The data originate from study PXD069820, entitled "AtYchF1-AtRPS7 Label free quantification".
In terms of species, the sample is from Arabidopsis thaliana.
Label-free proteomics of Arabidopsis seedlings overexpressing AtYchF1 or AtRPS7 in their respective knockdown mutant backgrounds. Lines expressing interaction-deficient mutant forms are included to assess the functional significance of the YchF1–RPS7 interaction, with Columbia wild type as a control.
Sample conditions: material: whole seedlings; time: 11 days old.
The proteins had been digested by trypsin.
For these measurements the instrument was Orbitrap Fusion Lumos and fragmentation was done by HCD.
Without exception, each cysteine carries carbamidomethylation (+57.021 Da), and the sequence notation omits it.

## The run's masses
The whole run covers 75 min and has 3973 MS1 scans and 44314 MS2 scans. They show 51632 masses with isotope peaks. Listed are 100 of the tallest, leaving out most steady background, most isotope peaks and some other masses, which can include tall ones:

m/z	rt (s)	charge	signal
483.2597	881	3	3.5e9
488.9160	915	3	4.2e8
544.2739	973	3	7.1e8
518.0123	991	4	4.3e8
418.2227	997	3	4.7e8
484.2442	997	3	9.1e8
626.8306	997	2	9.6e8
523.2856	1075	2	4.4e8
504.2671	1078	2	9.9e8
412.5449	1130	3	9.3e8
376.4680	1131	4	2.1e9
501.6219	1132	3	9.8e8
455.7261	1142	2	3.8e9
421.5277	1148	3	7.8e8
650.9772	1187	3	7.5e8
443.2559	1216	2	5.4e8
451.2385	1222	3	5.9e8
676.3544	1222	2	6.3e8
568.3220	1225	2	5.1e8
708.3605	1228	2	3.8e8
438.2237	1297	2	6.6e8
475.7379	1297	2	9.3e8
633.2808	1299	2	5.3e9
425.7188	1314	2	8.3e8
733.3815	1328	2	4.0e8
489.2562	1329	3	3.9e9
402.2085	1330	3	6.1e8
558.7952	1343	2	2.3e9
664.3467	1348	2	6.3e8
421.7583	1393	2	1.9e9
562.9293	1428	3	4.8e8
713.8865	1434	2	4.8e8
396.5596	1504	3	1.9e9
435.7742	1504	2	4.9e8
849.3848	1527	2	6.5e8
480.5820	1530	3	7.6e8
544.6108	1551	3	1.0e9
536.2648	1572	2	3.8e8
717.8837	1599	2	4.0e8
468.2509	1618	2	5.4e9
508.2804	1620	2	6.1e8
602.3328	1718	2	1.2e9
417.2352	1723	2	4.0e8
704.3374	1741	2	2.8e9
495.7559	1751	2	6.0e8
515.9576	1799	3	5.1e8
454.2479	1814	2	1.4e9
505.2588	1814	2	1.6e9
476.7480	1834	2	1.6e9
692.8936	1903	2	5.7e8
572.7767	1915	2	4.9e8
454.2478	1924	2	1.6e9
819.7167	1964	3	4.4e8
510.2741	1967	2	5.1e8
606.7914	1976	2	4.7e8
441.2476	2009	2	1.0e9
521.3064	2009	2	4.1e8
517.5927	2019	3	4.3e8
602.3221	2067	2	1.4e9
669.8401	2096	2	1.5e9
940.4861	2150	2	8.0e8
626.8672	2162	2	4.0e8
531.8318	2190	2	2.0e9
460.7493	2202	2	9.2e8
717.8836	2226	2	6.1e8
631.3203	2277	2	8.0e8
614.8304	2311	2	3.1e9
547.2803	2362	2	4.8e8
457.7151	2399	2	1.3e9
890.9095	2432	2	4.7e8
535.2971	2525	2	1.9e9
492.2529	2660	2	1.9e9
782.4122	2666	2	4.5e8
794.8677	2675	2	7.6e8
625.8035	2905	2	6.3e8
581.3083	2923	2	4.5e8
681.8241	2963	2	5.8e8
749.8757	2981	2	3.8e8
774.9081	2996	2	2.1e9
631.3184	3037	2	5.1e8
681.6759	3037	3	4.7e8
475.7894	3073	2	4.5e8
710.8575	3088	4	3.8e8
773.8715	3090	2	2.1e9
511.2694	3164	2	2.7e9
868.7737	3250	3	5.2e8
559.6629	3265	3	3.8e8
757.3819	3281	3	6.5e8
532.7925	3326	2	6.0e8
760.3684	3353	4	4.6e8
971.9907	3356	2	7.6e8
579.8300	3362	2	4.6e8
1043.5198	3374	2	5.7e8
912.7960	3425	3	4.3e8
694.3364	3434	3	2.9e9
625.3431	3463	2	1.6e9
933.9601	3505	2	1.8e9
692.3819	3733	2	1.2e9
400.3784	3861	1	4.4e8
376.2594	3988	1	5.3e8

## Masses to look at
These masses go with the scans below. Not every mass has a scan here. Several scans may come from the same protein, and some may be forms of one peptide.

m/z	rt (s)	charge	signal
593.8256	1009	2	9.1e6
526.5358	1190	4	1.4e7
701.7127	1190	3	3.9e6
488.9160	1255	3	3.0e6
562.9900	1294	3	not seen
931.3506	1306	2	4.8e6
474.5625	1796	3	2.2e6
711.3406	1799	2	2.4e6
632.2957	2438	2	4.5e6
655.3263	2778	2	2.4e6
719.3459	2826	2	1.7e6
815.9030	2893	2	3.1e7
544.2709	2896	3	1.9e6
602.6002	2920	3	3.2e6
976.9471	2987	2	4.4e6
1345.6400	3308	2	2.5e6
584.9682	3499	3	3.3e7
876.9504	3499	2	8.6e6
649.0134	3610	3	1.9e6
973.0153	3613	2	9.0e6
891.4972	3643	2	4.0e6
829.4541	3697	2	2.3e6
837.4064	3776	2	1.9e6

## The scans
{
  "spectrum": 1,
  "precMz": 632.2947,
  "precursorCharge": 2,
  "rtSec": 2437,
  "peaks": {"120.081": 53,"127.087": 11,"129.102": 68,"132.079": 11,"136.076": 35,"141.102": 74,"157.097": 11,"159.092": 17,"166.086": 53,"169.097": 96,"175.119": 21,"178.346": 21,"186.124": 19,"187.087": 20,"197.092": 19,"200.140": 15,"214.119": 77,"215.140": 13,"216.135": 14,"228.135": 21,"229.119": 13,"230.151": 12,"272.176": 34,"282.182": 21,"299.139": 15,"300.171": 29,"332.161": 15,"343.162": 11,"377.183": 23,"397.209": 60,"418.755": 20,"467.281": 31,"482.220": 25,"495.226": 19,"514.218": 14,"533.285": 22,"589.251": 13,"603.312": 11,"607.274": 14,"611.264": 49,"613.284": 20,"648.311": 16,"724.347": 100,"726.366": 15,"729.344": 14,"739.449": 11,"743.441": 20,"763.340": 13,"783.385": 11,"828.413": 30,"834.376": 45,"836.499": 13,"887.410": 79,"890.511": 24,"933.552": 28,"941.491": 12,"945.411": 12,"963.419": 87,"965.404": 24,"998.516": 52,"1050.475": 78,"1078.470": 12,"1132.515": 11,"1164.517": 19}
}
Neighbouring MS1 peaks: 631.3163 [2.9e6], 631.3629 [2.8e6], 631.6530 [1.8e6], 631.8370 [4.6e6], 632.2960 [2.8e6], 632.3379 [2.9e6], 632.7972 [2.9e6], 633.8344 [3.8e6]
Peptide: VNYYLEFCR [very strong]
Source protein: Endochitinase At2g43620 (At2g43620, O22841)
Fragment ions: immonium F = 120.081, immonium Y = 136.076, y(1) = 175.119, a(2) = 186.124, b(2)-NH3 = 197.092, b(2) = 214.119, b(3) = 377.183, y(3) = 482.220, y(4) = 611.264, y(5) = 724.347, y(6) = 887.410, y(7) = 1050.475, y(8) = 1164.517

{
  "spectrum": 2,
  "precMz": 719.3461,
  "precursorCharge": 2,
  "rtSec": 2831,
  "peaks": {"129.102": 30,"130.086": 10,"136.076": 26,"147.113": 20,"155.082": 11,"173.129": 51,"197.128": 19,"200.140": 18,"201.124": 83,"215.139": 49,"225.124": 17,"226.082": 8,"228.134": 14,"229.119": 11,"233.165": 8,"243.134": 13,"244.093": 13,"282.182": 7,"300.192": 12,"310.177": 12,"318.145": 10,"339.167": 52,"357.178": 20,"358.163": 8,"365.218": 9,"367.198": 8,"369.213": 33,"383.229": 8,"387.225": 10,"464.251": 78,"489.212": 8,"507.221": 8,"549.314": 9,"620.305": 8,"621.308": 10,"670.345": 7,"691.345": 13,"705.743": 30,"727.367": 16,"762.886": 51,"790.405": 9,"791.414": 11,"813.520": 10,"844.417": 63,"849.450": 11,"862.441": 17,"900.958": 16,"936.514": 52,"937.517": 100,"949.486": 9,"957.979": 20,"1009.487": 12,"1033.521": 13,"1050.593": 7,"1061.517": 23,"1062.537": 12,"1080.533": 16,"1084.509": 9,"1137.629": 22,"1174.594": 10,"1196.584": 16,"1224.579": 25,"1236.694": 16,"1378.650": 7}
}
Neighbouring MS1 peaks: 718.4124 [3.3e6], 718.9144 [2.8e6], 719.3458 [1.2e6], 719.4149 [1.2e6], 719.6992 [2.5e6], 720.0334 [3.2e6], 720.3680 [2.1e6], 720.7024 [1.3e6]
Peptide: DIEACSNVFGLGR [moderate]; SLVSDSTSICGPSK [very weak]
More than one peptide fits the precursor and some of the fragments.
Source protein: AT4g22610/F7K2_190 (At4g22610, Q9SUV8), if the peptide is right
Fragment ions (first sequence): a(2) = 201.124, b(2) = 229.119, b(3) = 358.163, y(5) = 549.314, y(8) = 849.450, y(9) = 1009.487, y(10) = 1080.533
Further peaks fit a co-eluting peptide: ELNLYANVRPCYSLPGYK [z=3] - y(1) = 147.113, b(2) = 243.134, y(2) = 310.177, b(3) = 357.178, y(3) = 367.198, y(4) = 464.251, y(9) = 1084.509

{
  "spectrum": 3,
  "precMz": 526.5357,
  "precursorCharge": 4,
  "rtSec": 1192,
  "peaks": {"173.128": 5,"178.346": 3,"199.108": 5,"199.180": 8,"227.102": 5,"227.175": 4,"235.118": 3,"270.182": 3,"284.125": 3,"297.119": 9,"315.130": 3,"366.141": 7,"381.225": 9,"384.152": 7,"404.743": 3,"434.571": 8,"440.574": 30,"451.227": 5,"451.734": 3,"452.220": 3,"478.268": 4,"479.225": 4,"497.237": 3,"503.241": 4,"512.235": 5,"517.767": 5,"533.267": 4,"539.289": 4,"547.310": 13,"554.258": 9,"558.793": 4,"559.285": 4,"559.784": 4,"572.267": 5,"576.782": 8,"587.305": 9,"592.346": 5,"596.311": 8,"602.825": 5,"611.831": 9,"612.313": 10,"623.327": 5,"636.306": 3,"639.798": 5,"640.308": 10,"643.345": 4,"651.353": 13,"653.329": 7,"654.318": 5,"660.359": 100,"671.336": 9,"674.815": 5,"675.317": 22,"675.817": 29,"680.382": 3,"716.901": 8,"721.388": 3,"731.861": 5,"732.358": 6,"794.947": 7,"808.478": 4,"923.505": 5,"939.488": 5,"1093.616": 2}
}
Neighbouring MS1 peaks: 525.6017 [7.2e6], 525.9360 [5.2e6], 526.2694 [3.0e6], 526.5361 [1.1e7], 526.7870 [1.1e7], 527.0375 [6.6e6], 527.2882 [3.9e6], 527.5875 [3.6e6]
Peptide: EGQSIGVIPEGIDKNGKPHK [very strong]
Source protein: Ferredoxin--NADP reductase, leaf isozyme 1, chloroplastic (LFNR1, Q9FKW6)
Fragment ions: internal-PE-CO = 199.108, internal-PE = 227.102, internal-PH = 235.118, internal-IGV = 270.182, internal-PEG = 284.125, b(3)-H2O = 297.119, b(3) = 315.130, y(3) = 381.225, b(4)-H2O = 384.152, y(7)++ = 404.743, y(12)+++ = 440.574, y(13)+++ = 478.268, b(5)-H2O = 497.237, internal-PEGID = 512.235, y(10)++ = 547.310, b(6)-H2O = 554.258, b(6) = 572.267, y(11)-H2O++ = 602.825, y(11)++ = 611.831, a(7) = 643.345, y(12)-H2O++ = 651.353, b(7)-H2O = 653.329, y(12)++ = 660.359, b(7) = 671.336, y(6) = 680.382, y(13)++ = 716.901, y(15)++ = 794.947, y(7) = 808.478, y(8) = 923.505, y(10) = 1093.616

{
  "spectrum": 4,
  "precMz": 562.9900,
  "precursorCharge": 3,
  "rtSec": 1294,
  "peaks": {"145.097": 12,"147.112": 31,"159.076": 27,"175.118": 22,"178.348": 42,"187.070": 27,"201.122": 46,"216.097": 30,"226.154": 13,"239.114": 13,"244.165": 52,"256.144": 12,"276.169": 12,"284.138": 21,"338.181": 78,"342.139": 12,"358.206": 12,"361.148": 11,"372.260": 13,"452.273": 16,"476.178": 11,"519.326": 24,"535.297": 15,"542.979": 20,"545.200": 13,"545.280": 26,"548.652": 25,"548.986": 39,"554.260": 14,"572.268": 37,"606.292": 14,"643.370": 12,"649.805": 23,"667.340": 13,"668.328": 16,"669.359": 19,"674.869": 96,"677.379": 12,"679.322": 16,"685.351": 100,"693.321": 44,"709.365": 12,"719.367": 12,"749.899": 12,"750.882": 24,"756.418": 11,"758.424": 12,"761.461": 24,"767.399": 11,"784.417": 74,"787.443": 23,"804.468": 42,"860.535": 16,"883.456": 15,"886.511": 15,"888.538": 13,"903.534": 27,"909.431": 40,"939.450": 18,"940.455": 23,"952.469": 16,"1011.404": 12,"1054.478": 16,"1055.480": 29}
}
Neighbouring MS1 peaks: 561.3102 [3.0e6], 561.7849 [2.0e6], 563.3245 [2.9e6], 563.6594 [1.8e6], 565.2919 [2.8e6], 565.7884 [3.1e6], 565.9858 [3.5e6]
Peptide: KQEEGIVVNK[+43.0058]FKPK [strong]
Source protein: Ferredoxin--NADP reductase, leaf isozyme 1, chloroplastic (LFNR1, Q9FKW6)
Fragment ions: y(1) = 147.112, y(2)-H2O = 226.154, y(2) = 244.165, a(3) = 358.206, y(3) = 372.260, y(7)++ = 452.273, y(4) = 519.326, b(5)-H2O = 554.260, b(5) = 572.268, b(6)-H2O = 667.340, b(6)-NH3 = 668.328, b(6) = 685.351, a(7) = 756.418, b(7)-NH3 = 767.399, b(7) = 784.417, y(6)-NH3 = 787.443, y(6) = 804.468, y(7)-NH3 = 886.511, y(7) = 903.534

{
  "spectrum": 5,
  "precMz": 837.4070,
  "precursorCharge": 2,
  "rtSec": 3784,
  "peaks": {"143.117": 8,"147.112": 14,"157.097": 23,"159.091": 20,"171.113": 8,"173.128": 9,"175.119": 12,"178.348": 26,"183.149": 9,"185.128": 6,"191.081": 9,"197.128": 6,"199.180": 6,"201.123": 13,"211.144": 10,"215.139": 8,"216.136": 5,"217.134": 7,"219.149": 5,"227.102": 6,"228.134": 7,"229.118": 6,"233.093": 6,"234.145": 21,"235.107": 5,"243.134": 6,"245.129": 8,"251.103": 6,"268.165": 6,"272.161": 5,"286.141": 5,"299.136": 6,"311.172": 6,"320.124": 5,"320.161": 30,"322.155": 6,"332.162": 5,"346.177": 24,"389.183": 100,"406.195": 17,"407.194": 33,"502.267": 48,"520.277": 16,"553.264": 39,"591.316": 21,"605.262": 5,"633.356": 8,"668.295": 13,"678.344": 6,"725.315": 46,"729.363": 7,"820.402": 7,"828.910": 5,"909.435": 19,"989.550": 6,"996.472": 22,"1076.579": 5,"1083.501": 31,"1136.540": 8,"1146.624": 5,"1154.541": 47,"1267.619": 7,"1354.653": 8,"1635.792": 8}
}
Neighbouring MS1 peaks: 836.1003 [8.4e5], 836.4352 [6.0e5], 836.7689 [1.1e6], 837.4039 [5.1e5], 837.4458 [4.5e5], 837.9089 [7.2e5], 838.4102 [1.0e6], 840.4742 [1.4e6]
Peptide: [+43.0058]-LYSIASSAIGDFGDSK [strong]
Source protein: Ferredoxin--NADP reductase, leaf isozyme 1, chloroplastic (LFNR1, Q9FKW6)
Fragment ions: internal-IG-CO = 143.117, y(1) = 147.112, b(1) = 157.097, internal-IG = 171.113, internal-SI-CO = 173.128, internal-IA = 185.128, internal-SI = 201.123, y(2)-H2O = 216.136, internal-YS-H2O = 233.093, y(2) = 234.145, internal-YS = 251.103, internal-SIA = 272.161, internal-IGD = 286.141, internal-GDF = 320.124, b(2) = 320.161, b(3)-H2O = 389.183, y(4) = 406.195, b(3) = 407.194, b(4)-H2O = 502.267, b(4) = 520.277, y(5) = 553.264, b(5) = 591.316, y(6) = 668.295, b(6) = 678.344, y(7) = 725.315, y(9) = 909.435, y(10) = 996.472, y(11) = 1083.501, y(12)-H2O = 1136.540, y(12) = 1154.541, y(13) = 1267.619, y(14) = 1354.653

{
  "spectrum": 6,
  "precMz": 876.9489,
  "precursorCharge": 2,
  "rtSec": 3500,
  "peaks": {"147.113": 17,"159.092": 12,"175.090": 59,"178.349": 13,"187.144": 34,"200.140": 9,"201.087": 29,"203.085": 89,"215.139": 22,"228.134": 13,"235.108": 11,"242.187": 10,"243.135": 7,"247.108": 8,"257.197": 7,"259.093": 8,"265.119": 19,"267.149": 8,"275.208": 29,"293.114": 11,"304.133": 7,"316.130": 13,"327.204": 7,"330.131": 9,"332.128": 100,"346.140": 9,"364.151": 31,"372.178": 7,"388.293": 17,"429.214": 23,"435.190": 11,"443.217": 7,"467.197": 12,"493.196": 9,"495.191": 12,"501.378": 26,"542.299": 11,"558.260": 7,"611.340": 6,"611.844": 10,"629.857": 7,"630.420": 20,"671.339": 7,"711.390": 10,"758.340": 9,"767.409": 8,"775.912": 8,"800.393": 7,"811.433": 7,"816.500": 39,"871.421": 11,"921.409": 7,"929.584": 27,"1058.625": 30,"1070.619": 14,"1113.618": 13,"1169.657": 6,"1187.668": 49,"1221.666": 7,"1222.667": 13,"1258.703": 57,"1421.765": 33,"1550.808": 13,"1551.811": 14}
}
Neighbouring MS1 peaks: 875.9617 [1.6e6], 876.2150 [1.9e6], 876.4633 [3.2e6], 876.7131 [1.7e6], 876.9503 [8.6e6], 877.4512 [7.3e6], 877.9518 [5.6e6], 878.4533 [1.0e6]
Peptide: MAEYAEELWELLKK [very strong]
Source protein: Ferredoxin--NADP reductase, leaf isozyme 1, chloroplastic (LFNR1, Q9FKW6)
Fragment ions: y(1) = 147.113, immonium W = 159.092, a(2) = 175.090, internal-AE = 201.087, b(2) = 203.085, internal-EL-CO = 215.139, internal-YA = 235.108, internal-LK = 242.187, internal-EL = 243.135, y(2)-H2O = 257.197, internal-EE = 259.093, internal-EY-CO = 265.119, y(2) = 275.208, internal-EY = 293.114, a(3) = 304.133, internal-WE = 316.130, internal-AEE = 330.131, b(3) = 332.128, internal-AEY-H2O = 346.140, internal-AEY = 364.151, internal-EEL = 372.178, y(3) = 388.293, internal-ELW = 429.214, internal-AEYA = 435.190, internal-AEEL = 443.217, a(4) = 467.197, internal-EYAE = 493.196, b(4) = 495.191, y(4) = 501.378, internal-LWEL = 542.299, internal-EELW = 558.260, y(10)++ = 629.857, y(5) = 630.420, y(11)++ = 711.390, y(12)++ = 775.912, y(13)++ = 811.433, y(6) = 816.500, y(7) = 929.584, y(8) = 1058.625, y(9)-H2O = 1169.657, y(9) = 1187.668, y(10) = 1258.703, y(11) = 1421.765, y(12) = 1550.808, y(12) isotope = 1551.811

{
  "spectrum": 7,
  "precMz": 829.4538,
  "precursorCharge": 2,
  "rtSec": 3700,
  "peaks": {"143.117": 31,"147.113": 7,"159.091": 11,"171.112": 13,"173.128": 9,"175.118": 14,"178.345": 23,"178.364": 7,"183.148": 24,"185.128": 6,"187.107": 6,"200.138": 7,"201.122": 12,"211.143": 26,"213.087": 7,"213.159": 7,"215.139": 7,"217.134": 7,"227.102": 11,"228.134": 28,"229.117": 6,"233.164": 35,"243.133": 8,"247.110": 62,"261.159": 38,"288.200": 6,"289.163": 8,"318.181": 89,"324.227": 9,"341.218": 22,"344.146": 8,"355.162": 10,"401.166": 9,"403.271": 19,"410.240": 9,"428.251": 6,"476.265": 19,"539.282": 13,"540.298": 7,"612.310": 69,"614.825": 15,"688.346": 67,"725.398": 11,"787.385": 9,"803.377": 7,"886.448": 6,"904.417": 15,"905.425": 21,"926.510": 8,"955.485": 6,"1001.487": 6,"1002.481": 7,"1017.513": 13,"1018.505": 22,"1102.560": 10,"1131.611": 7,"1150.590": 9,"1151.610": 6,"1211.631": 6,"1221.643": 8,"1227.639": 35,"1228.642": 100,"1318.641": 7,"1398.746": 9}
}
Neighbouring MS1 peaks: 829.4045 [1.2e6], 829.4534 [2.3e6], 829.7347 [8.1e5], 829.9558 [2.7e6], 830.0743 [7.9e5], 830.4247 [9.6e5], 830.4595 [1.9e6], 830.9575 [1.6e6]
Peptide: FLGLPLLTDPDMVAR [very strong]
Source protein: Endochitinase At2g43620 (At2g43620, O22841)
Fragment ions: y(1) = 175.118, a(2) = 233.164, b(2) = 261.159, b(3) = 318.181, internal-LPL = 324.227, y(4) = 476.265, y(6) = 688.346, y(7) = 803.377, y(8) = 904.417, y(9) = 1017.513, y(11) = 1227.639

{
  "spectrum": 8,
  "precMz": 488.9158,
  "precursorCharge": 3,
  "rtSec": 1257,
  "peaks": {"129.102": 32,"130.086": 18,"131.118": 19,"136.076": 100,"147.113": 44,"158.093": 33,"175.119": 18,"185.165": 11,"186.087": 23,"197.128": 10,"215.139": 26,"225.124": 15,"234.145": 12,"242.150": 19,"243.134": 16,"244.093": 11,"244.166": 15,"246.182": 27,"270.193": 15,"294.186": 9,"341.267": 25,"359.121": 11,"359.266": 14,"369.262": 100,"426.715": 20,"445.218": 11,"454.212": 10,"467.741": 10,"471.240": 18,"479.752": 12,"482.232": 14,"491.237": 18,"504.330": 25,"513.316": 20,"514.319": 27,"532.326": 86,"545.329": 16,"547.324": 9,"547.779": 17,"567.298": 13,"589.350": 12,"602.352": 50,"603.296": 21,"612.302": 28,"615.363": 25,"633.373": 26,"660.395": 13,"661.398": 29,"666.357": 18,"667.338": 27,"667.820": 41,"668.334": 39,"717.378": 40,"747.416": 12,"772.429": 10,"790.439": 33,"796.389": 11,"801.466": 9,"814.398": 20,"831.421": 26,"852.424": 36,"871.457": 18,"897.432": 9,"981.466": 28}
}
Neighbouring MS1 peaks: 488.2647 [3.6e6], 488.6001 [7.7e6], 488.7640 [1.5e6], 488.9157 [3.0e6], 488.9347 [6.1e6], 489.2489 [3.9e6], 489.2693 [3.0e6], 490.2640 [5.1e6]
Peptide: LQELEGESEKFR [very strong]
Source protein: 1,4-alpha-glucan branching enzyme (AT9943_LOCUS18239, A0A7G2F5C1)
Fragment ions: y(1)-NH3 = 158.093, y(1) = 175.119, b(2)-NH3 = 225.124, b(2) = 242.150, y(7)++ = 426.715, y(8)-H2O++ = 482.232, y(8)++ = 491.237, y(9)++ = 547.779, y(10)-H2O++ = 603.296, y(10)++ = 612.302, y(5) = 666.357, y(11)-NH3++ = 667.820, y(7) = 852.424, y(8) = 981.466

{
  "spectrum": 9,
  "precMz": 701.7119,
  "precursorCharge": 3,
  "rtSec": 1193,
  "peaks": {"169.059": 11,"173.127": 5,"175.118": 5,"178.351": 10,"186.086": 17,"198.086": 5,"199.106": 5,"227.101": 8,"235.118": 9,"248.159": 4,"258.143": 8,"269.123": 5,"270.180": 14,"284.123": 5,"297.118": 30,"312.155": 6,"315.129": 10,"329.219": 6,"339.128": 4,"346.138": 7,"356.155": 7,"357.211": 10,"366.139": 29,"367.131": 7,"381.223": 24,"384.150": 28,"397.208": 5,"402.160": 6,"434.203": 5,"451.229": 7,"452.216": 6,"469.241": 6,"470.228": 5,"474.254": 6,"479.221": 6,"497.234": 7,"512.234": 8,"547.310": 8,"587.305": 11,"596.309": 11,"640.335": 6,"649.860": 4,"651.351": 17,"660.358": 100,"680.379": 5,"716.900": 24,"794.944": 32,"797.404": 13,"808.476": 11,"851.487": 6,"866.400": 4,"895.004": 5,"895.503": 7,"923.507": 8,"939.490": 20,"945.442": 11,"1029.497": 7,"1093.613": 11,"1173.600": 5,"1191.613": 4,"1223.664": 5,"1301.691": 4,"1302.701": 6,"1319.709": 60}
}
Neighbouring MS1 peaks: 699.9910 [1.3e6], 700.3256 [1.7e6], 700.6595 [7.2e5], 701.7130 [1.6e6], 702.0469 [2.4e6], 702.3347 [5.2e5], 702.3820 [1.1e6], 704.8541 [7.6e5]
The same neutral mass as scan 3, at another charge and at about the same time. Shared peaks include that scan's y(6), y(7), y(8), y(10), y(10)++, y(12)++, y(13)++ and y(15)++.
Peptide: EGQSIGVIPEGIDKNGKPHK [very strong]
Source protein: Ferredoxin--NADP reductase, leaf isozyme 1, chloroplastic (LFNR1, Q9FKW6)
Fragment ions: b(2)-H2O = 169.059, internal-GQ = 186.086, internal-PE-CO = 199.106, internal-PE = 227.101, internal-PH = 235.118, internal-SIG = 258.143, internal-IGV = 270.180, internal-PEG = 284.123, b(3)-H2O = 297.118, b(3) = 315.129, internal-IDK = 357.211, y(3) = 381.223, b(4)-H2O = 384.150, internal-IPEG = 397.208, b(4) = 402.160, b(5)-H2O = 497.234, internal-PEGID = 512.234, y(10)++ = 547.310, internal-PEGIDK = 640.335, y(12)-H2O++ = 651.351, y(12)++ = 660.358, y(6) = 680.379, y(13)++ = 716.900, y(15)++ = 794.944, y(7) = 808.476, y(16)++ = 851.487, y(17)++ = 895.004, y(17)++ isotope = 895.503, y(8) = 923.507, y(10) = 1093.613, y(12)-H2O = 1301.691, y(12)-H2O isotope = 1302.701, y(12) = 1319.709

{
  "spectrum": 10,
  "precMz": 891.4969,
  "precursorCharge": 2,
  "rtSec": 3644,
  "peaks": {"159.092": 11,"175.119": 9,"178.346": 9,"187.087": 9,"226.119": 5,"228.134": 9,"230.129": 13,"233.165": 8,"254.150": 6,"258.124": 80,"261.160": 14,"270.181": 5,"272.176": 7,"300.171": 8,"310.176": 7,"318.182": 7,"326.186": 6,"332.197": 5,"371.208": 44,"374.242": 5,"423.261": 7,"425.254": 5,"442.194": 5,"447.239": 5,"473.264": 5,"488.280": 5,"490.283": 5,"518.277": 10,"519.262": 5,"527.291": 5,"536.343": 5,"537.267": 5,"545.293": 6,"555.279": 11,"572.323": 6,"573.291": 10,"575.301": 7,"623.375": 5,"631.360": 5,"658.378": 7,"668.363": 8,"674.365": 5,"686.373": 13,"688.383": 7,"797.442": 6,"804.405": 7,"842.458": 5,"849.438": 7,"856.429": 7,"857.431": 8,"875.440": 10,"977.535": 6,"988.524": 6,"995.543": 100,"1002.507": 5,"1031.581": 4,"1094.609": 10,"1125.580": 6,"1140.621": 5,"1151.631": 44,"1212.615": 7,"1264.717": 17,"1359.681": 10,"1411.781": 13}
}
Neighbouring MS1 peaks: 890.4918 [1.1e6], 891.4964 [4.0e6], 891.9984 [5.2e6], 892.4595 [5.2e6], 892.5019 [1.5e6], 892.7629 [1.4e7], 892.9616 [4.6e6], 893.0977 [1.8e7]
Peptide: AWLFLGVPTSSSLLYK [very strong]
Source protein: Ferredoxin--NADP reductase, leaf isozyme 1, chloroplastic (LFNR1, Q9FKW6)
Fragment ions: immonium W = 159.092, a(2) = 230.129, internal-LF-CO = 233.165, internal-GVP = 254.150, b(2) = 258.124, internal-LF = 261.160, internal-LGV = 270.181, internal-WL-CO = 272.176, internal-WL = 300.171, y(2) = 310.176, internal-FLG = 318.182, b(3) = 371.208, internal-LFL = 374.242, y(3) = 423.261, internal-WLF = 447.239, a(4) = 490.283, b(4) = 518.277, y(4) = 536.343, internal-PTSSSL = 573.291, y(5) = 623.375, b(5) = 631.360, b(6) = 688.383, y(7) = 797.442, y(9)-H2O = 977.535, y(9) = 995.543, y(10) = 1094.609, y(11) = 1151.631, y(12) = 1264.717, y(13) = 1411.781

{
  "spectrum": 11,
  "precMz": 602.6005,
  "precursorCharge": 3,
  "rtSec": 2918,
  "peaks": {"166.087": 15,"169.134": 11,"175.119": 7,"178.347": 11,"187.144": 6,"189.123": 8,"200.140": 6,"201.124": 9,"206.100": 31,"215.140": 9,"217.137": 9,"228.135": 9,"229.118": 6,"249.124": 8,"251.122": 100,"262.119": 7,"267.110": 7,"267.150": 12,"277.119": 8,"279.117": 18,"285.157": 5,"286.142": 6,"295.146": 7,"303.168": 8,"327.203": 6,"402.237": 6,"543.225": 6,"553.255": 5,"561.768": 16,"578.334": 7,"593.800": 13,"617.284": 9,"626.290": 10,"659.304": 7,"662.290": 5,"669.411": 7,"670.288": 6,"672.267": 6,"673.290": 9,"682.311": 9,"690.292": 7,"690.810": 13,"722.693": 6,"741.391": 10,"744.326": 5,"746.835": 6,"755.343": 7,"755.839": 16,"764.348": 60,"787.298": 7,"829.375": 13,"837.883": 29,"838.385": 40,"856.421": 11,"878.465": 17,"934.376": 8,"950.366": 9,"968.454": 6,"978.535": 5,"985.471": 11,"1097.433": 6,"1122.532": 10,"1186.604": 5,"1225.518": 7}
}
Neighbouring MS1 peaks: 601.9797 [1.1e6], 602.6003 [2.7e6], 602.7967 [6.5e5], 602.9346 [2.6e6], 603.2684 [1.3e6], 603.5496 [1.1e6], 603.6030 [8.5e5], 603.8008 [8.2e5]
Peptide: MFFEEHEDYKFNGL [very strong]
Source protein: Ferredoxin--NADP reductase, leaf isozyme 1, chloroplastic (LFNR1, Q9FKW6)
Fragment ions: y(2) = 189.123, internal-FE-CO = 249.124, a(2) = 251.122, internal-FN = 262.119, internal-EH = 267.110, internal-FF-CO = 267.150, internal-FE = 277.119, b(2) = 279.117, y(3)-H2O = 285.157, y(3)-NH3 = 286.142, internal-FF = 295.146, y(3) = 303.168, internal-FEEH = 543.225, y(9)-NH3++ = 553.255, y(9)++ = 561.768, y(5) = 578.334, y(10)-H2O++ = 617.284, y(10)++ = 626.290, y(11)++ = 690.810, y(6) = 741.391, y(12)-H2O++ = 755.343, y(12)-NH3++ = 755.839, y(12)++ = 764.348, y(13)-NH3++ = 829.375, y(13)++ = 837.883, y(13)++ isotope = 838.385, y(7) = 856.421, b(7) = 950.366, y(8)-NH3 = 968.454, y(8) = 985.471, y(9) = 1122.532

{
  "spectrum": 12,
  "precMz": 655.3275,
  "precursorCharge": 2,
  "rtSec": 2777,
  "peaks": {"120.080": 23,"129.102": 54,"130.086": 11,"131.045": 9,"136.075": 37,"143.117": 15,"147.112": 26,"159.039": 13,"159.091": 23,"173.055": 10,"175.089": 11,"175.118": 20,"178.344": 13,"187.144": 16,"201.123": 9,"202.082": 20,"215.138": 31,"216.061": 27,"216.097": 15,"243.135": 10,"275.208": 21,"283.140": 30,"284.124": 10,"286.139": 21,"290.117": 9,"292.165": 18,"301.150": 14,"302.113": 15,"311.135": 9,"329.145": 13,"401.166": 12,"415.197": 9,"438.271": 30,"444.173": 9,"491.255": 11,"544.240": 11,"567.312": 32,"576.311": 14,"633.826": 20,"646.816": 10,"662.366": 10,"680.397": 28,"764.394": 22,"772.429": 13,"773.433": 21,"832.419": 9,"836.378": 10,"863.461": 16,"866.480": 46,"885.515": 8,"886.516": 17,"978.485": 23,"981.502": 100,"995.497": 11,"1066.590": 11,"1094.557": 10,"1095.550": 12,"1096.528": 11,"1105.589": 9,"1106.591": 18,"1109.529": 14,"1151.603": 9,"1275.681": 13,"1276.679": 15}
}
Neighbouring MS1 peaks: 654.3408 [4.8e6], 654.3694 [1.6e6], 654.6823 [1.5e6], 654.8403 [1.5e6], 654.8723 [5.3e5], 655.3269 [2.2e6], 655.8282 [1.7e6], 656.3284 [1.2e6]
Peptide: [+43.0058]-DGIDWLEYKK [strong]
Source protein: Ferredoxin--NADP reductase, leaf isozyme 1, chloroplastic (LFNR1, Q9FKW6)
Fragment ions: y(1)-H2O = 129.102, y(1)-NH3 = 130.086, a(1) = 131.045, immonium Y = 136.075, y(1) = 147.112, b(1) = 159.039, immonium W = 159.091, internal-LE-CO = 215.138, b(2) = 216.061, internal-LE = 243.135, y(2) = 275.208, internal-GID = 286.139, internal-YK = 292.165, a(3) = 301.150, internal-DW = 302.113, b(3)-H2O = 311.135, b(3) = 329.145, internal-IDW = 415.197, y(3) = 438.271, b(4) = 444.173, y(7)++ = 491.255, internal-DWLE = 544.240, y(4) = 567.312, y(9)++ = 576.311, parent-NH3++ = 646.816, y(5) = 680.397, y(6) = 866.480, y(7) = 981.502, y(9) = 1151.603

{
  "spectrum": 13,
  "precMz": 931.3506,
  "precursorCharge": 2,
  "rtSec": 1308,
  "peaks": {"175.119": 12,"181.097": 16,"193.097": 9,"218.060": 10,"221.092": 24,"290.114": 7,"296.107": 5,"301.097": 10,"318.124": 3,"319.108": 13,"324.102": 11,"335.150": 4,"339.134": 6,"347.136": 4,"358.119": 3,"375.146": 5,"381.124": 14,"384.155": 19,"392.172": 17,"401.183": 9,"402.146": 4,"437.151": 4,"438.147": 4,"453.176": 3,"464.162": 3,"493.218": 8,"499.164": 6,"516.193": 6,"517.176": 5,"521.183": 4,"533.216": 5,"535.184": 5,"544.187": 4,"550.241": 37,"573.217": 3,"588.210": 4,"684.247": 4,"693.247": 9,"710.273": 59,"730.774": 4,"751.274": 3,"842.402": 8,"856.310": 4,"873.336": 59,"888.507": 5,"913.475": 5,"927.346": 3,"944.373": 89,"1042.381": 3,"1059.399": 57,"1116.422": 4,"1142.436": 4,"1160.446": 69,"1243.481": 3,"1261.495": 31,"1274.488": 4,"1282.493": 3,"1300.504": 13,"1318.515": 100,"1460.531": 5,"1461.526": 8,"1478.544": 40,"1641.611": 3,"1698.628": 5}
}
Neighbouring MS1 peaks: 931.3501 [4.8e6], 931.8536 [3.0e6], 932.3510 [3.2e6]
Peptide: YGYCGTTDAYCGTGCR [very strong]
Source protein: Endochitinase At2g43620 (At2g43620, O22841)
Fragment ions: y(1) = 175.119, a(2) = 193.097, internal-CG = 218.060, b(2) = 221.092, internal-YC-CO = 296.107, internal-CGT-H2O = 301.097, y(2)-NH3 = 318.124, internal-CGT = 319.108, internal-YC = 324.102, y(2) = 335.150, y(3)-NH3 = 375.146, internal-GYC = 381.124, b(3) = 384.155, y(3) = 392.172, internal-GYCG = 438.147, y(4) = 493.218, a(4) = 516.193, y(5)-NH3 = 533.216, b(4) = 544.187, y(5) = 550.241, b(6)-H2O = 684.247, y(6)-NH3 = 693.247, y(6) = 710.273, y(13)-H2O++ = 730.774, y(7)-NH3 = 856.310, y(7) = 873.336, y(8)-NH3 = 927.346, y(8) = 944.373, y(9)-NH3 = 1042.381, y(9) = 1059.399, y(10)-H2O = 1142.436, y(10) = 1160.446, y(11)-H2O = 1243.481, y(11) = 1261.495, y(12)-H2O = 1300.504, y(12) = 1318.515, y(13)-H2O = 1460.531, y(13)-NH3 = 1461.526, y(13) = 1478.544, y(14) = 1641.611, y(15) = 1698.628

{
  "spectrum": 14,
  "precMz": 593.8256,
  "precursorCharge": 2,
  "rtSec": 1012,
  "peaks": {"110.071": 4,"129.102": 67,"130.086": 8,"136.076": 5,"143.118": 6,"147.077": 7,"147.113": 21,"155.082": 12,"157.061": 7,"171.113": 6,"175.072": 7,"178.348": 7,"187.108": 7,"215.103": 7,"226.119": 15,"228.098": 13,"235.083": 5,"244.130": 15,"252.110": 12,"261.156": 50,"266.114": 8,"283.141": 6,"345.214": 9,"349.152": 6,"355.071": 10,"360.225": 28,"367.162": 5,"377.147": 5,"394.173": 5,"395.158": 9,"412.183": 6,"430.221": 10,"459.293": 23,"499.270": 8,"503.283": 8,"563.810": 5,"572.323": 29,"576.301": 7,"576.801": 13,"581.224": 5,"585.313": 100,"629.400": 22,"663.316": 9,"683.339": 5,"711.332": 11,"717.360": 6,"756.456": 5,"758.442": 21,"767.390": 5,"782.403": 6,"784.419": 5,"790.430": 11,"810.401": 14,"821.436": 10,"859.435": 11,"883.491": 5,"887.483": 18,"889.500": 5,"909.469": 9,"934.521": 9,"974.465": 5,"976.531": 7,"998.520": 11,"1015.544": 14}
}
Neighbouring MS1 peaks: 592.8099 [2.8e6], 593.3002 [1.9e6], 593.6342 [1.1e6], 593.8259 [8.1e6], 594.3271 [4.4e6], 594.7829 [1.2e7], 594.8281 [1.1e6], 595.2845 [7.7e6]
Peptide: [+43.0058]-KQEEGIVVNK [strong]
Source protein: Ferredoxin--NADP reductase, leaf isozyme 1, chloroplastic (LFNR1, Q9FKW6)
Fragment ions: y(1)-H2O = 129.102, y(1)-NH3 = 130.086, internal-GI-CO = 143.118, y(1) = 147.113, internal-GI = 171.113, y(2)-NH3 = 244.130, y(2) = 261.156, b(2)-NH3 = 283.141, y(3) = 360.225, b(3)-NH3 = 412.183, y(4) = 459.293, y(9)-H2O++ = 499.270, parent-NH3++ = 585.313, y(6) = 629.400, b(6)-NH3 = 711.332, y(7) = 758.442, b(7)-NH3 = 810.401, y(8) = 887.483, b(8)-NH3 = 909.469, y(9)-NH3 = 998.520, y(9) = 1015.544

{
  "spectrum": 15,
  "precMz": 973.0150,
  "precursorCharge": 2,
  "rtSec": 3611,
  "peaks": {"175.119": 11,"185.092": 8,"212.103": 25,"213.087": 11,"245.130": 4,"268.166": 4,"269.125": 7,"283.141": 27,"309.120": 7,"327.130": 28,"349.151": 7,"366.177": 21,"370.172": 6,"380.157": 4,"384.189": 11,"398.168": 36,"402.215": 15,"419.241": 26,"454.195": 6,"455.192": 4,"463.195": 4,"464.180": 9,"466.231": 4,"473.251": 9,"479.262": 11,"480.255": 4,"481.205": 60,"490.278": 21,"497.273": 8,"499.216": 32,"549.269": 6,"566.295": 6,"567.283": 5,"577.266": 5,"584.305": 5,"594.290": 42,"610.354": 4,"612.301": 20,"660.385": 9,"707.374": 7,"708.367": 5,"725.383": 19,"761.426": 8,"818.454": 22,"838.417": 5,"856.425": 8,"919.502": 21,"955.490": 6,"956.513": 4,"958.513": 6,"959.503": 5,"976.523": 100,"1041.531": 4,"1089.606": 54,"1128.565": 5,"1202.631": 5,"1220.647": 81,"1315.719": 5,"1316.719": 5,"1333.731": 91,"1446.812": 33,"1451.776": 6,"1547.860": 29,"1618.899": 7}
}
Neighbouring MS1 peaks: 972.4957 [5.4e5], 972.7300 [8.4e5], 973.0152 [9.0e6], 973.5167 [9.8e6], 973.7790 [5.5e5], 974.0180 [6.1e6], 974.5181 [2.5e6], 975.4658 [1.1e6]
Peptide: DPNATIIMLGTGTGIAPFR [very strong]
Source protein: Ferredoxin--NADP reductase, leaf isozyme 1, chloroplastic (LFNR1, Q9FKW6)
Fragment ions: y(1) = 175.119, a(2) = 185.092, internal-PN = 212.103, b(2) = 213.087, internal-IM = 245.130, internal-PNA = 283.141, b(3)-H2O = 309.120, b(3) = 327.130, a(4) = 370.172, b(4)-H2O = 380.157, internal-PNAT = 384.189, b(4) = 398.168, y(3)-NH3 = 402.215, y(3) = 419.241, y(4)-NH3 = 473.251, y(10)-NH3++ = 480.255, b(5)-H2O = 481.205, y(4) = 490.278, internal-PNATI = 497.273, b(5) = 499.216, a(6) = 584.305, b(6)-H2O = 594.290, internal-PNATII = 610.354, b(6) = 612.301, y(6) = 660.385, b(7)-H2O = 707.374, b(7) = 725.383, y(7) = 761.426, y(8) = 818.454, b(8)-H2O = 838.417, b(8) = 856.425, y(9) = 919.502, y(10)-H2O = 958.513, y(10)-NH3 = 959.503, y(10) = 976.523, y(11) = 1089.606, y(12)-H2O = 1202.631, y(12) = 1220.647, y(13)-H2O = 1315.719, y(13)-H2O isotope = 1316.719, y(13) = 1333.731, y(14) = 1446.812, y(15) = 1547.860, y(16) = 1618.899

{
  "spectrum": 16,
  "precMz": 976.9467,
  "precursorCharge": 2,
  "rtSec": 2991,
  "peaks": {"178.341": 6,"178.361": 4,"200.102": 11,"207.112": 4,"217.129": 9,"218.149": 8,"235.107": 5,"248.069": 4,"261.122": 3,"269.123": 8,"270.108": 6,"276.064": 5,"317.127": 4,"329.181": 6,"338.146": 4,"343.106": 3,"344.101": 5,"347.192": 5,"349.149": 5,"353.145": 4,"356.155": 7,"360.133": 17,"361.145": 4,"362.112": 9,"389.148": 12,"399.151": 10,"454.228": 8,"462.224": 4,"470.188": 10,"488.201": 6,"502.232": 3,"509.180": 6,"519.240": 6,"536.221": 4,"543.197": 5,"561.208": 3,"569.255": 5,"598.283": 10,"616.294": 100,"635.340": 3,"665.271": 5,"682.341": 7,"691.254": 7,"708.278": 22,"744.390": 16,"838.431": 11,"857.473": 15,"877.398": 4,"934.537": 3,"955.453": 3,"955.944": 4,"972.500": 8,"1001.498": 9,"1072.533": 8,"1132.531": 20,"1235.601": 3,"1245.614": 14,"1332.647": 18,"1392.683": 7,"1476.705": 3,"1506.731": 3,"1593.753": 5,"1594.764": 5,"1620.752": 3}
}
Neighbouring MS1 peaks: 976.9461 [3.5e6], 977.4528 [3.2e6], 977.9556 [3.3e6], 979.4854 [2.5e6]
Peptide: [+43.0058]-GVCSNFLCDLKPGDEAK [strong]
Source protein: Ferredoxin--NADP reductase, leaf isozyme 1, chloroplastic (LFNR1, Q9FKW6)
Fragment ions: b(2) = 200.102, y(2) = 218.149, internal-CS = 248.069, internal-PGD = 270.108, internal-CD = 276.064, y(3)-H2O = 329.181, internal-CSN-H2O = 344.101, y(3) = 347.192, internal-SNF = 349.149, b(3) = 360.133, internal-CSN = 362.112, internal-LCD = 389.148, internal-PGDE = 399.151, y(4) = 462.224, internal-PGDEA = 470.188, internal-LCDL = 502.232, internal-CSNF = 509.180, y(5) = 519.240, internal-FLCD = 536.221, b(5)-H2O = 543.197, b(5) = 561.208, y(6)-H2O = 598.283, y(6) = 616.294, b(6)-NH3 = 691.254, b(6) = 708.278, y(7) = 744.390, y(8) = 857.473, y(15)++ = 877.398, y(9) = 972.500, y(10) = 1132.531, y(11) = 1245.614, y(12) = 1392.683, y(13) = 1506.731, y(14) = 1593.753, y(14) isotope = 1594.764

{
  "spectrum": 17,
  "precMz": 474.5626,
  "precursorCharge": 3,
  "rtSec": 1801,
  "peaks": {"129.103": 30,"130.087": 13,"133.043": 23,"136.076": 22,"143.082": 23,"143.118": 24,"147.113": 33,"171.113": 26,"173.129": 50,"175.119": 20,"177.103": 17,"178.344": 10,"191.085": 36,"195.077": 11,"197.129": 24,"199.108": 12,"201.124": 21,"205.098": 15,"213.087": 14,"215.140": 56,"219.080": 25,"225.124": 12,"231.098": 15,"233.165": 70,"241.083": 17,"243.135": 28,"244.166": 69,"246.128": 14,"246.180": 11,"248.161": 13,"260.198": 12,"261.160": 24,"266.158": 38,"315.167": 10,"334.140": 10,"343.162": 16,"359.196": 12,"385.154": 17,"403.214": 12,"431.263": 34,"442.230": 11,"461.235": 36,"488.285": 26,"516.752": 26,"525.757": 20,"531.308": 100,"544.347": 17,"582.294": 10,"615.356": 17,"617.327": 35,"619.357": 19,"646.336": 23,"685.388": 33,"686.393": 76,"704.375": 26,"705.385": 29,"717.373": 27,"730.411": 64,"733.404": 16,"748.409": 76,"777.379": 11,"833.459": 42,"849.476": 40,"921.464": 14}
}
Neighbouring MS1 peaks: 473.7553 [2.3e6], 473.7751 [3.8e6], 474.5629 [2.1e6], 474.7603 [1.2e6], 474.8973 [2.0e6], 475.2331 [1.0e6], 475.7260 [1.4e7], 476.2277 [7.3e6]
Peptide: EELEGFADPMRK [very strong]
Source protein: 1,4-alpha-glucan branching enzyme (AT9943_LOCUS18239, A0A7G2F5C1)
Fragment ions: y(1)-H2O = 129.103, y(1)-NH3 = 130.087, y(1) = 147.113, a(2) = 231.098, b(2)-H2O = 241.083, y(4)++ = 266.158, internal-EGF = 334.140, y(8)++ = 461.235, y(9)-H2O++ = 516.752, y(9)++ = 525.757, y(4) = 531.308, y(10)++ = 582.294, y(5) = 646.336, y(6) = 717.373, y(8) = 921.464

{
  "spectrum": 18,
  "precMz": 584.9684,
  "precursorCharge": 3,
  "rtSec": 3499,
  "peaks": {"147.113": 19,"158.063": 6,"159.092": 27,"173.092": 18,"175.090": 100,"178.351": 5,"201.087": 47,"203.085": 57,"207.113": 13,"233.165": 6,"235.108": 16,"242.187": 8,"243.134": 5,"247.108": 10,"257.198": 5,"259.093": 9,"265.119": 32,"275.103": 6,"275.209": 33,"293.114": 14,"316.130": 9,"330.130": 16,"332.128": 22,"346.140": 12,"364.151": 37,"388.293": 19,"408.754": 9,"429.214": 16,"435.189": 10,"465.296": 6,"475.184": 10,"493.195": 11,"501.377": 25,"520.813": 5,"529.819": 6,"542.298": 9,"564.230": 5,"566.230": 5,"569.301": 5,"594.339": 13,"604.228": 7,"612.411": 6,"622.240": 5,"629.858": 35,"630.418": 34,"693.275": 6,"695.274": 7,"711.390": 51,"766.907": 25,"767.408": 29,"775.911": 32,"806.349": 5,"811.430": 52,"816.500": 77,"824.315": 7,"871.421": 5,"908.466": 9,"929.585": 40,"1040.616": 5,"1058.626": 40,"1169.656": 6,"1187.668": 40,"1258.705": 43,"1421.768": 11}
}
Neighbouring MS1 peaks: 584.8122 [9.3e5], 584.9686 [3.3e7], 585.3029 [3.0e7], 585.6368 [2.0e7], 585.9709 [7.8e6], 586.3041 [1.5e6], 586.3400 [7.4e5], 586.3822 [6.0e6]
Same neutral mass as scan 6, in a different charge state and at about the same time. Recurring here: scan 6's y(8), y(9), y(10), y(10)++, y(11), y(11)++, y(12)++ and y(13)++.
Peptide: MAEYAEELWELLKK [very strong]
Source protein: Ferredoxin--NADP reductase, leaf isozyme 1, chloroplastic (LFNR1, Q9FKW6)
Fragment ions: y(1) = 147.113, immonium W = 159.092, internal-AE-CO = 173.092, a(2) = 175.090, internal-AE = 201.087, b(2) = 203.085, internal-YA-CO = 207.113, internal-YA = 235.108, internal-LK = 242.187, internal-EL = 243.134, y(2)-H2O = 257.198, internal-EE = 259.093, internal-EY-CO = 265.119, internal-EY-H2O = 275.103, y(2) = 275.209, internal-EY = 293.114, internal-WE = 316.130, internal-AEE = 330.130, b(3) = 332.128, internal-AEY-H2O = 346.140, internal-AEY = 364.151, y(3) = 388.293, y(6)++ = 408.754, internal-ELW = 429.214, internal-AEYA = 435.189, y(7)++ = 465.296, internal-EYAE = 493.195, y(4) = 501.377, y(8)-H2O++ = 520.813, y(8)++ = 529.819, internal-LWEL = 542.298, b(5) = 566.230, y(9)++ = 594.339, y(5)-H2O = 612.411, y(10)++ = 629.858, y(5) = 630.418, b(6) = 695.274, y(11)++ = 711.390, y(12)-H2O++ = 766.907, y(12)-H2O++ isotope = 767.408, y(12)++ = 775.911, y(13)++ = 811.430, y(6) = 816.500, b(7) = 824.315, y(7) = 929.585, y(8)-H2O = 1040.616, y(8) = 1058.626, y(9)-H2O = 1169.656, y(9) = 1187.668, y(10) = 1258.705, y(11) = 1421.768

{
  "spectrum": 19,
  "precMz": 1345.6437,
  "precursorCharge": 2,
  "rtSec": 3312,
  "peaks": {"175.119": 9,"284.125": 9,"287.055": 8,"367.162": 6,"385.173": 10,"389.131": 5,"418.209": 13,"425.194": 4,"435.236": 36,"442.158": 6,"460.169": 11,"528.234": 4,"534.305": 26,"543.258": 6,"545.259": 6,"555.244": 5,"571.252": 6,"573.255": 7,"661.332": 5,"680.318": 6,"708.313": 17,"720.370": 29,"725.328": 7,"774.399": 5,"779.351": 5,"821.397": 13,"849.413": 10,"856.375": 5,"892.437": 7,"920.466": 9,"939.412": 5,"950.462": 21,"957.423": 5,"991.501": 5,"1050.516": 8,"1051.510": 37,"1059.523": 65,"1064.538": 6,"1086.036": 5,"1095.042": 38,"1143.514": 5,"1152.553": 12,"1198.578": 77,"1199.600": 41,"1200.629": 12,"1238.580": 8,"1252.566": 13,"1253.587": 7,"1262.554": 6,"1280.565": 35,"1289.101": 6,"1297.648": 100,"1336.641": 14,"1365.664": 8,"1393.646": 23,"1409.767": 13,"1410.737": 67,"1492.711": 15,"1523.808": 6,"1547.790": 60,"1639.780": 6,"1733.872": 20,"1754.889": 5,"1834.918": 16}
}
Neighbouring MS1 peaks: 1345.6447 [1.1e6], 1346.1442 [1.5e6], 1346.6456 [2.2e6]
Peptide: ITGDDAPGETWHIVFTTEGEVPYR [very strong]
Source protein: Ferredoxin--NADP reductase, leaf isozyme 1, chloroplastic (LFNR1, Q9FKW6)
Fragment ions: y(1) = 175.119, internal-DAP = 284.125, internal-PGET = 385.173, internal-TGDD = 389.131, y(3)-NH3 = 418.209, internal-TWH = 425.194, y(3) = 435.236, y(4) = 534.305, a(6) = 545.259, b(6)-H2O = 555.244, internal-PGETW = 571.252, b(6) = 573.255, internal-PGETWH = 708.313, y(6) = 720.370, y(13)++ = 774.399, y(7) = 849.413, b(9) = 856.375, b(10)-H2O = 939.412, y(8) = 950.462, b(10) = 957.423, y(18)-H2O++ = 1050.516, y(9) = 1051.510, y(18)++ = 1059.523, y(19)-H2O++ = 1086.036, y(19)++ = 1095.042, y(20)++ = 1152.553, y(10) = 1198.578, y(22)++ = 1238.580, a(12) = 1252.566, b(12)-H2O = 1262.554, b(12) = 1280.565, y(23)++ = 1289.101, y(11) = 1297.648, parent-H2O++ = 1336.641, b(13) = 1393.646, y(12) = 1410.737, b(14) = 1492.711, y(13) = 1547.790, b(15) = 1639.780, y(14) = 1733.872, y(15) = 1834.918

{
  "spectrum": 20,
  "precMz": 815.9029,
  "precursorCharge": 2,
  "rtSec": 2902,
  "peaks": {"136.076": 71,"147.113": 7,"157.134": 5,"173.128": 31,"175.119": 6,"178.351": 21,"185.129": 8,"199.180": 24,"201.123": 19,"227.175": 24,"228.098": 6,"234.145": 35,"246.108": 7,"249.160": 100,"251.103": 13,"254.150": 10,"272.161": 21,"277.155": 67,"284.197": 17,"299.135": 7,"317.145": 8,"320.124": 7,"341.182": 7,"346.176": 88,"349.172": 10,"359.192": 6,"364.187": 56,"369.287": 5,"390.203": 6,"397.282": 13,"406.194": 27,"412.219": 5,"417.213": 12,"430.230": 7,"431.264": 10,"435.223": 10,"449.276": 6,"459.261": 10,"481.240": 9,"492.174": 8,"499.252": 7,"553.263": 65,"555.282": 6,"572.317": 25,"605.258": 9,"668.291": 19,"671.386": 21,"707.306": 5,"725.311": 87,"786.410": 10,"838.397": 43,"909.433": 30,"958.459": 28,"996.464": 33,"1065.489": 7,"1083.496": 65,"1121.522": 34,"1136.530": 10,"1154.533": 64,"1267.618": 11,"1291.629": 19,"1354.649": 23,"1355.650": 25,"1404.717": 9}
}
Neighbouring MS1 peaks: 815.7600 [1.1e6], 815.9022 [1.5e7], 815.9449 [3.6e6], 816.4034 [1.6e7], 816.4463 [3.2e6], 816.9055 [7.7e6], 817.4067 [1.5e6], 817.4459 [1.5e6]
Against scan 5, this peptide measures about 43.01 Da lighter. Shared peaks include scan 5's y(6), y(7), y(9), y(10), y(11), y(12), y(13) and y(14). Moved by the same mass: that scan's b(2) to 277.155, b(3) to 364.187.
Peptide: LYSIASSAIGDFGDSK [very strong]
Source protein: Ferredoxin--NADP reductase, leaf isozyme 1, chloroplastic (LFNR1, Q9FKW6)
Fragment ions: immonium Y = 136.076, y(1) = 147.113, internal-IA-CO = 157.134, internal-SI-CO = 173.128, internal-IA = 185.129, internal-SI = 201.123, internal-ASS-H2O = 228.098, y(2) = 234.145, internal-ASS = 246.108, a(2) = 249.160, internal-YS = 251.103, internal-SIA-H2O = 254.150, internal-SIA = 272.161, b(2) = 277.155, internal-ASSA = 317.145, internal-GDF = 320.124, b(3)-H2O = 346.176, y(3) = 349.172, internal-SIAS = 359.192, b(3) = 364.187, y(4) = 406.194, internal-YSIA = 435.223, b(4)-H2O = 459.261, y(5) = 553.263, y(6) = 668.291, y(7)-H2O = 707.306, y(7) = 725.311, y(8) = 838.397, y(9) = 909.433, y(10) = 996.464, y(11)-H2O = 1065.489, y(11) = 1083.496, y(12)-H2O = 1136.530, y(12) = 1154.533, y(13) = 1267.618, y(14) = 1354.649, y(14) isotope = 1355.650
Further peaks fit a co-eluting peptide: IIIGLYGDDVPAGTAR [z=2] - y(1) = 175.119, b(2) = 227.175, b(4) = 397.282, y(6) = 572.317, y(7) = 671.386, y(8) = 786.410, y(10) = 958.459, y(11) = 1121.522, y(13) = 1291.629, y(14) = 1404.717

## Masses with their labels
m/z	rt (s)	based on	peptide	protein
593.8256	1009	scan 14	[+43.0058]-KQEEGIVVNK	LFNR1
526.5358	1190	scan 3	EGQSIGVIPEGIDKNGKPHK	LFNR1
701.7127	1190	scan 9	EGQSIGVIPEGIDKNGKPHK	LFNR1
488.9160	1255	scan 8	LQELEGESEKFR	1,4-alpha-glucan branching enzyme (A0A7G2F5C1)
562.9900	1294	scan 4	KQEEGIVVNK[+43.0058]FKPK	LFNR1
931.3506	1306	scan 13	YGYCGTTDAYCGTGCR	At2g43620
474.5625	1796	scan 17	EELEGFADPMRK	1,4-alpha-glucan branching enzyme (A0A7G2F5C1)
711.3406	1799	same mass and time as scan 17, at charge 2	EELEGFADPMRK	1,4-alpha-glucan branching enzyme (A0A7G2F5C1)
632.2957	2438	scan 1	VNYYLEFCR	At2g43620
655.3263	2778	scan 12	[+43.0058]-DGIDWLEYKK	LFNR1
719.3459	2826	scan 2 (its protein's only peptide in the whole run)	DIEACSNVFGLGR (uncertain)	AT4g22610/F7K2_190 (Q9SUV8), if the peptide is right (rests on one peptide)
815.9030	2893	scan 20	LYSIASSAIGDFGDSK	LFNR1
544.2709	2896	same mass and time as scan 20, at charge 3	LYSIASSAIGDFGDSK	LFNR1
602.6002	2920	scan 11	MFFEEHEDYKFNGL	LFNR1
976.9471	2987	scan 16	[+43.0058]-GVCSNFLCDLKPGDEAK	LFNR1
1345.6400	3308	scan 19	ITGDDAPGETWHIVFTTEGEVPYR	LFNR1
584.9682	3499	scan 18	MAEYAEELWELLKK	LFNR1
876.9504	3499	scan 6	MAEYAEELWELLKK	LFNR1
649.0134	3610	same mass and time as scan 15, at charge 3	DPNATIIMLGTGTGIAPFR	LFNR1
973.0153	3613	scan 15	DPNATIIMLGTGTGIAPFR	LFNR1
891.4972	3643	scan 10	AWLFLGVPTSSSLLYK	LFNR1
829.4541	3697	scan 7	FLGLPLLTDPDMVAR	At2g43620
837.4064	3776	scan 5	[+43.0058]-LYSIASSAIGDFGDSK	LFNR1

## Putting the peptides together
- Scans 1, 7 and 13: 3 peptides of Endochitinase At2g43620 (At2g43620, O22841). These scans cover residues 45-60, 200-214 and 263-271 of its 283 residues.
- Scans 3, 4, 5, 6, 9, 10, 11, 12, 14, 15, 16, 18, 19 and 20: 11 peptides of Ferredoxin--NADP reductase, leaf isozyme 1, chloroplastic (LFNR1, Q9FKW6). These scans cover residues 68-81, 94-137, 140-155, 176-192, 206-224, 230-259, 297-310 and 338-347 of its 360 residues.
- Scans 8 and 17: 2 peptides of 1,4-alpha-glucan branching enzyme (AT9943_LOCUS18239, A0A7G2F5C1). These scans cover residues 635-646 and 697-708 of its 724 residues.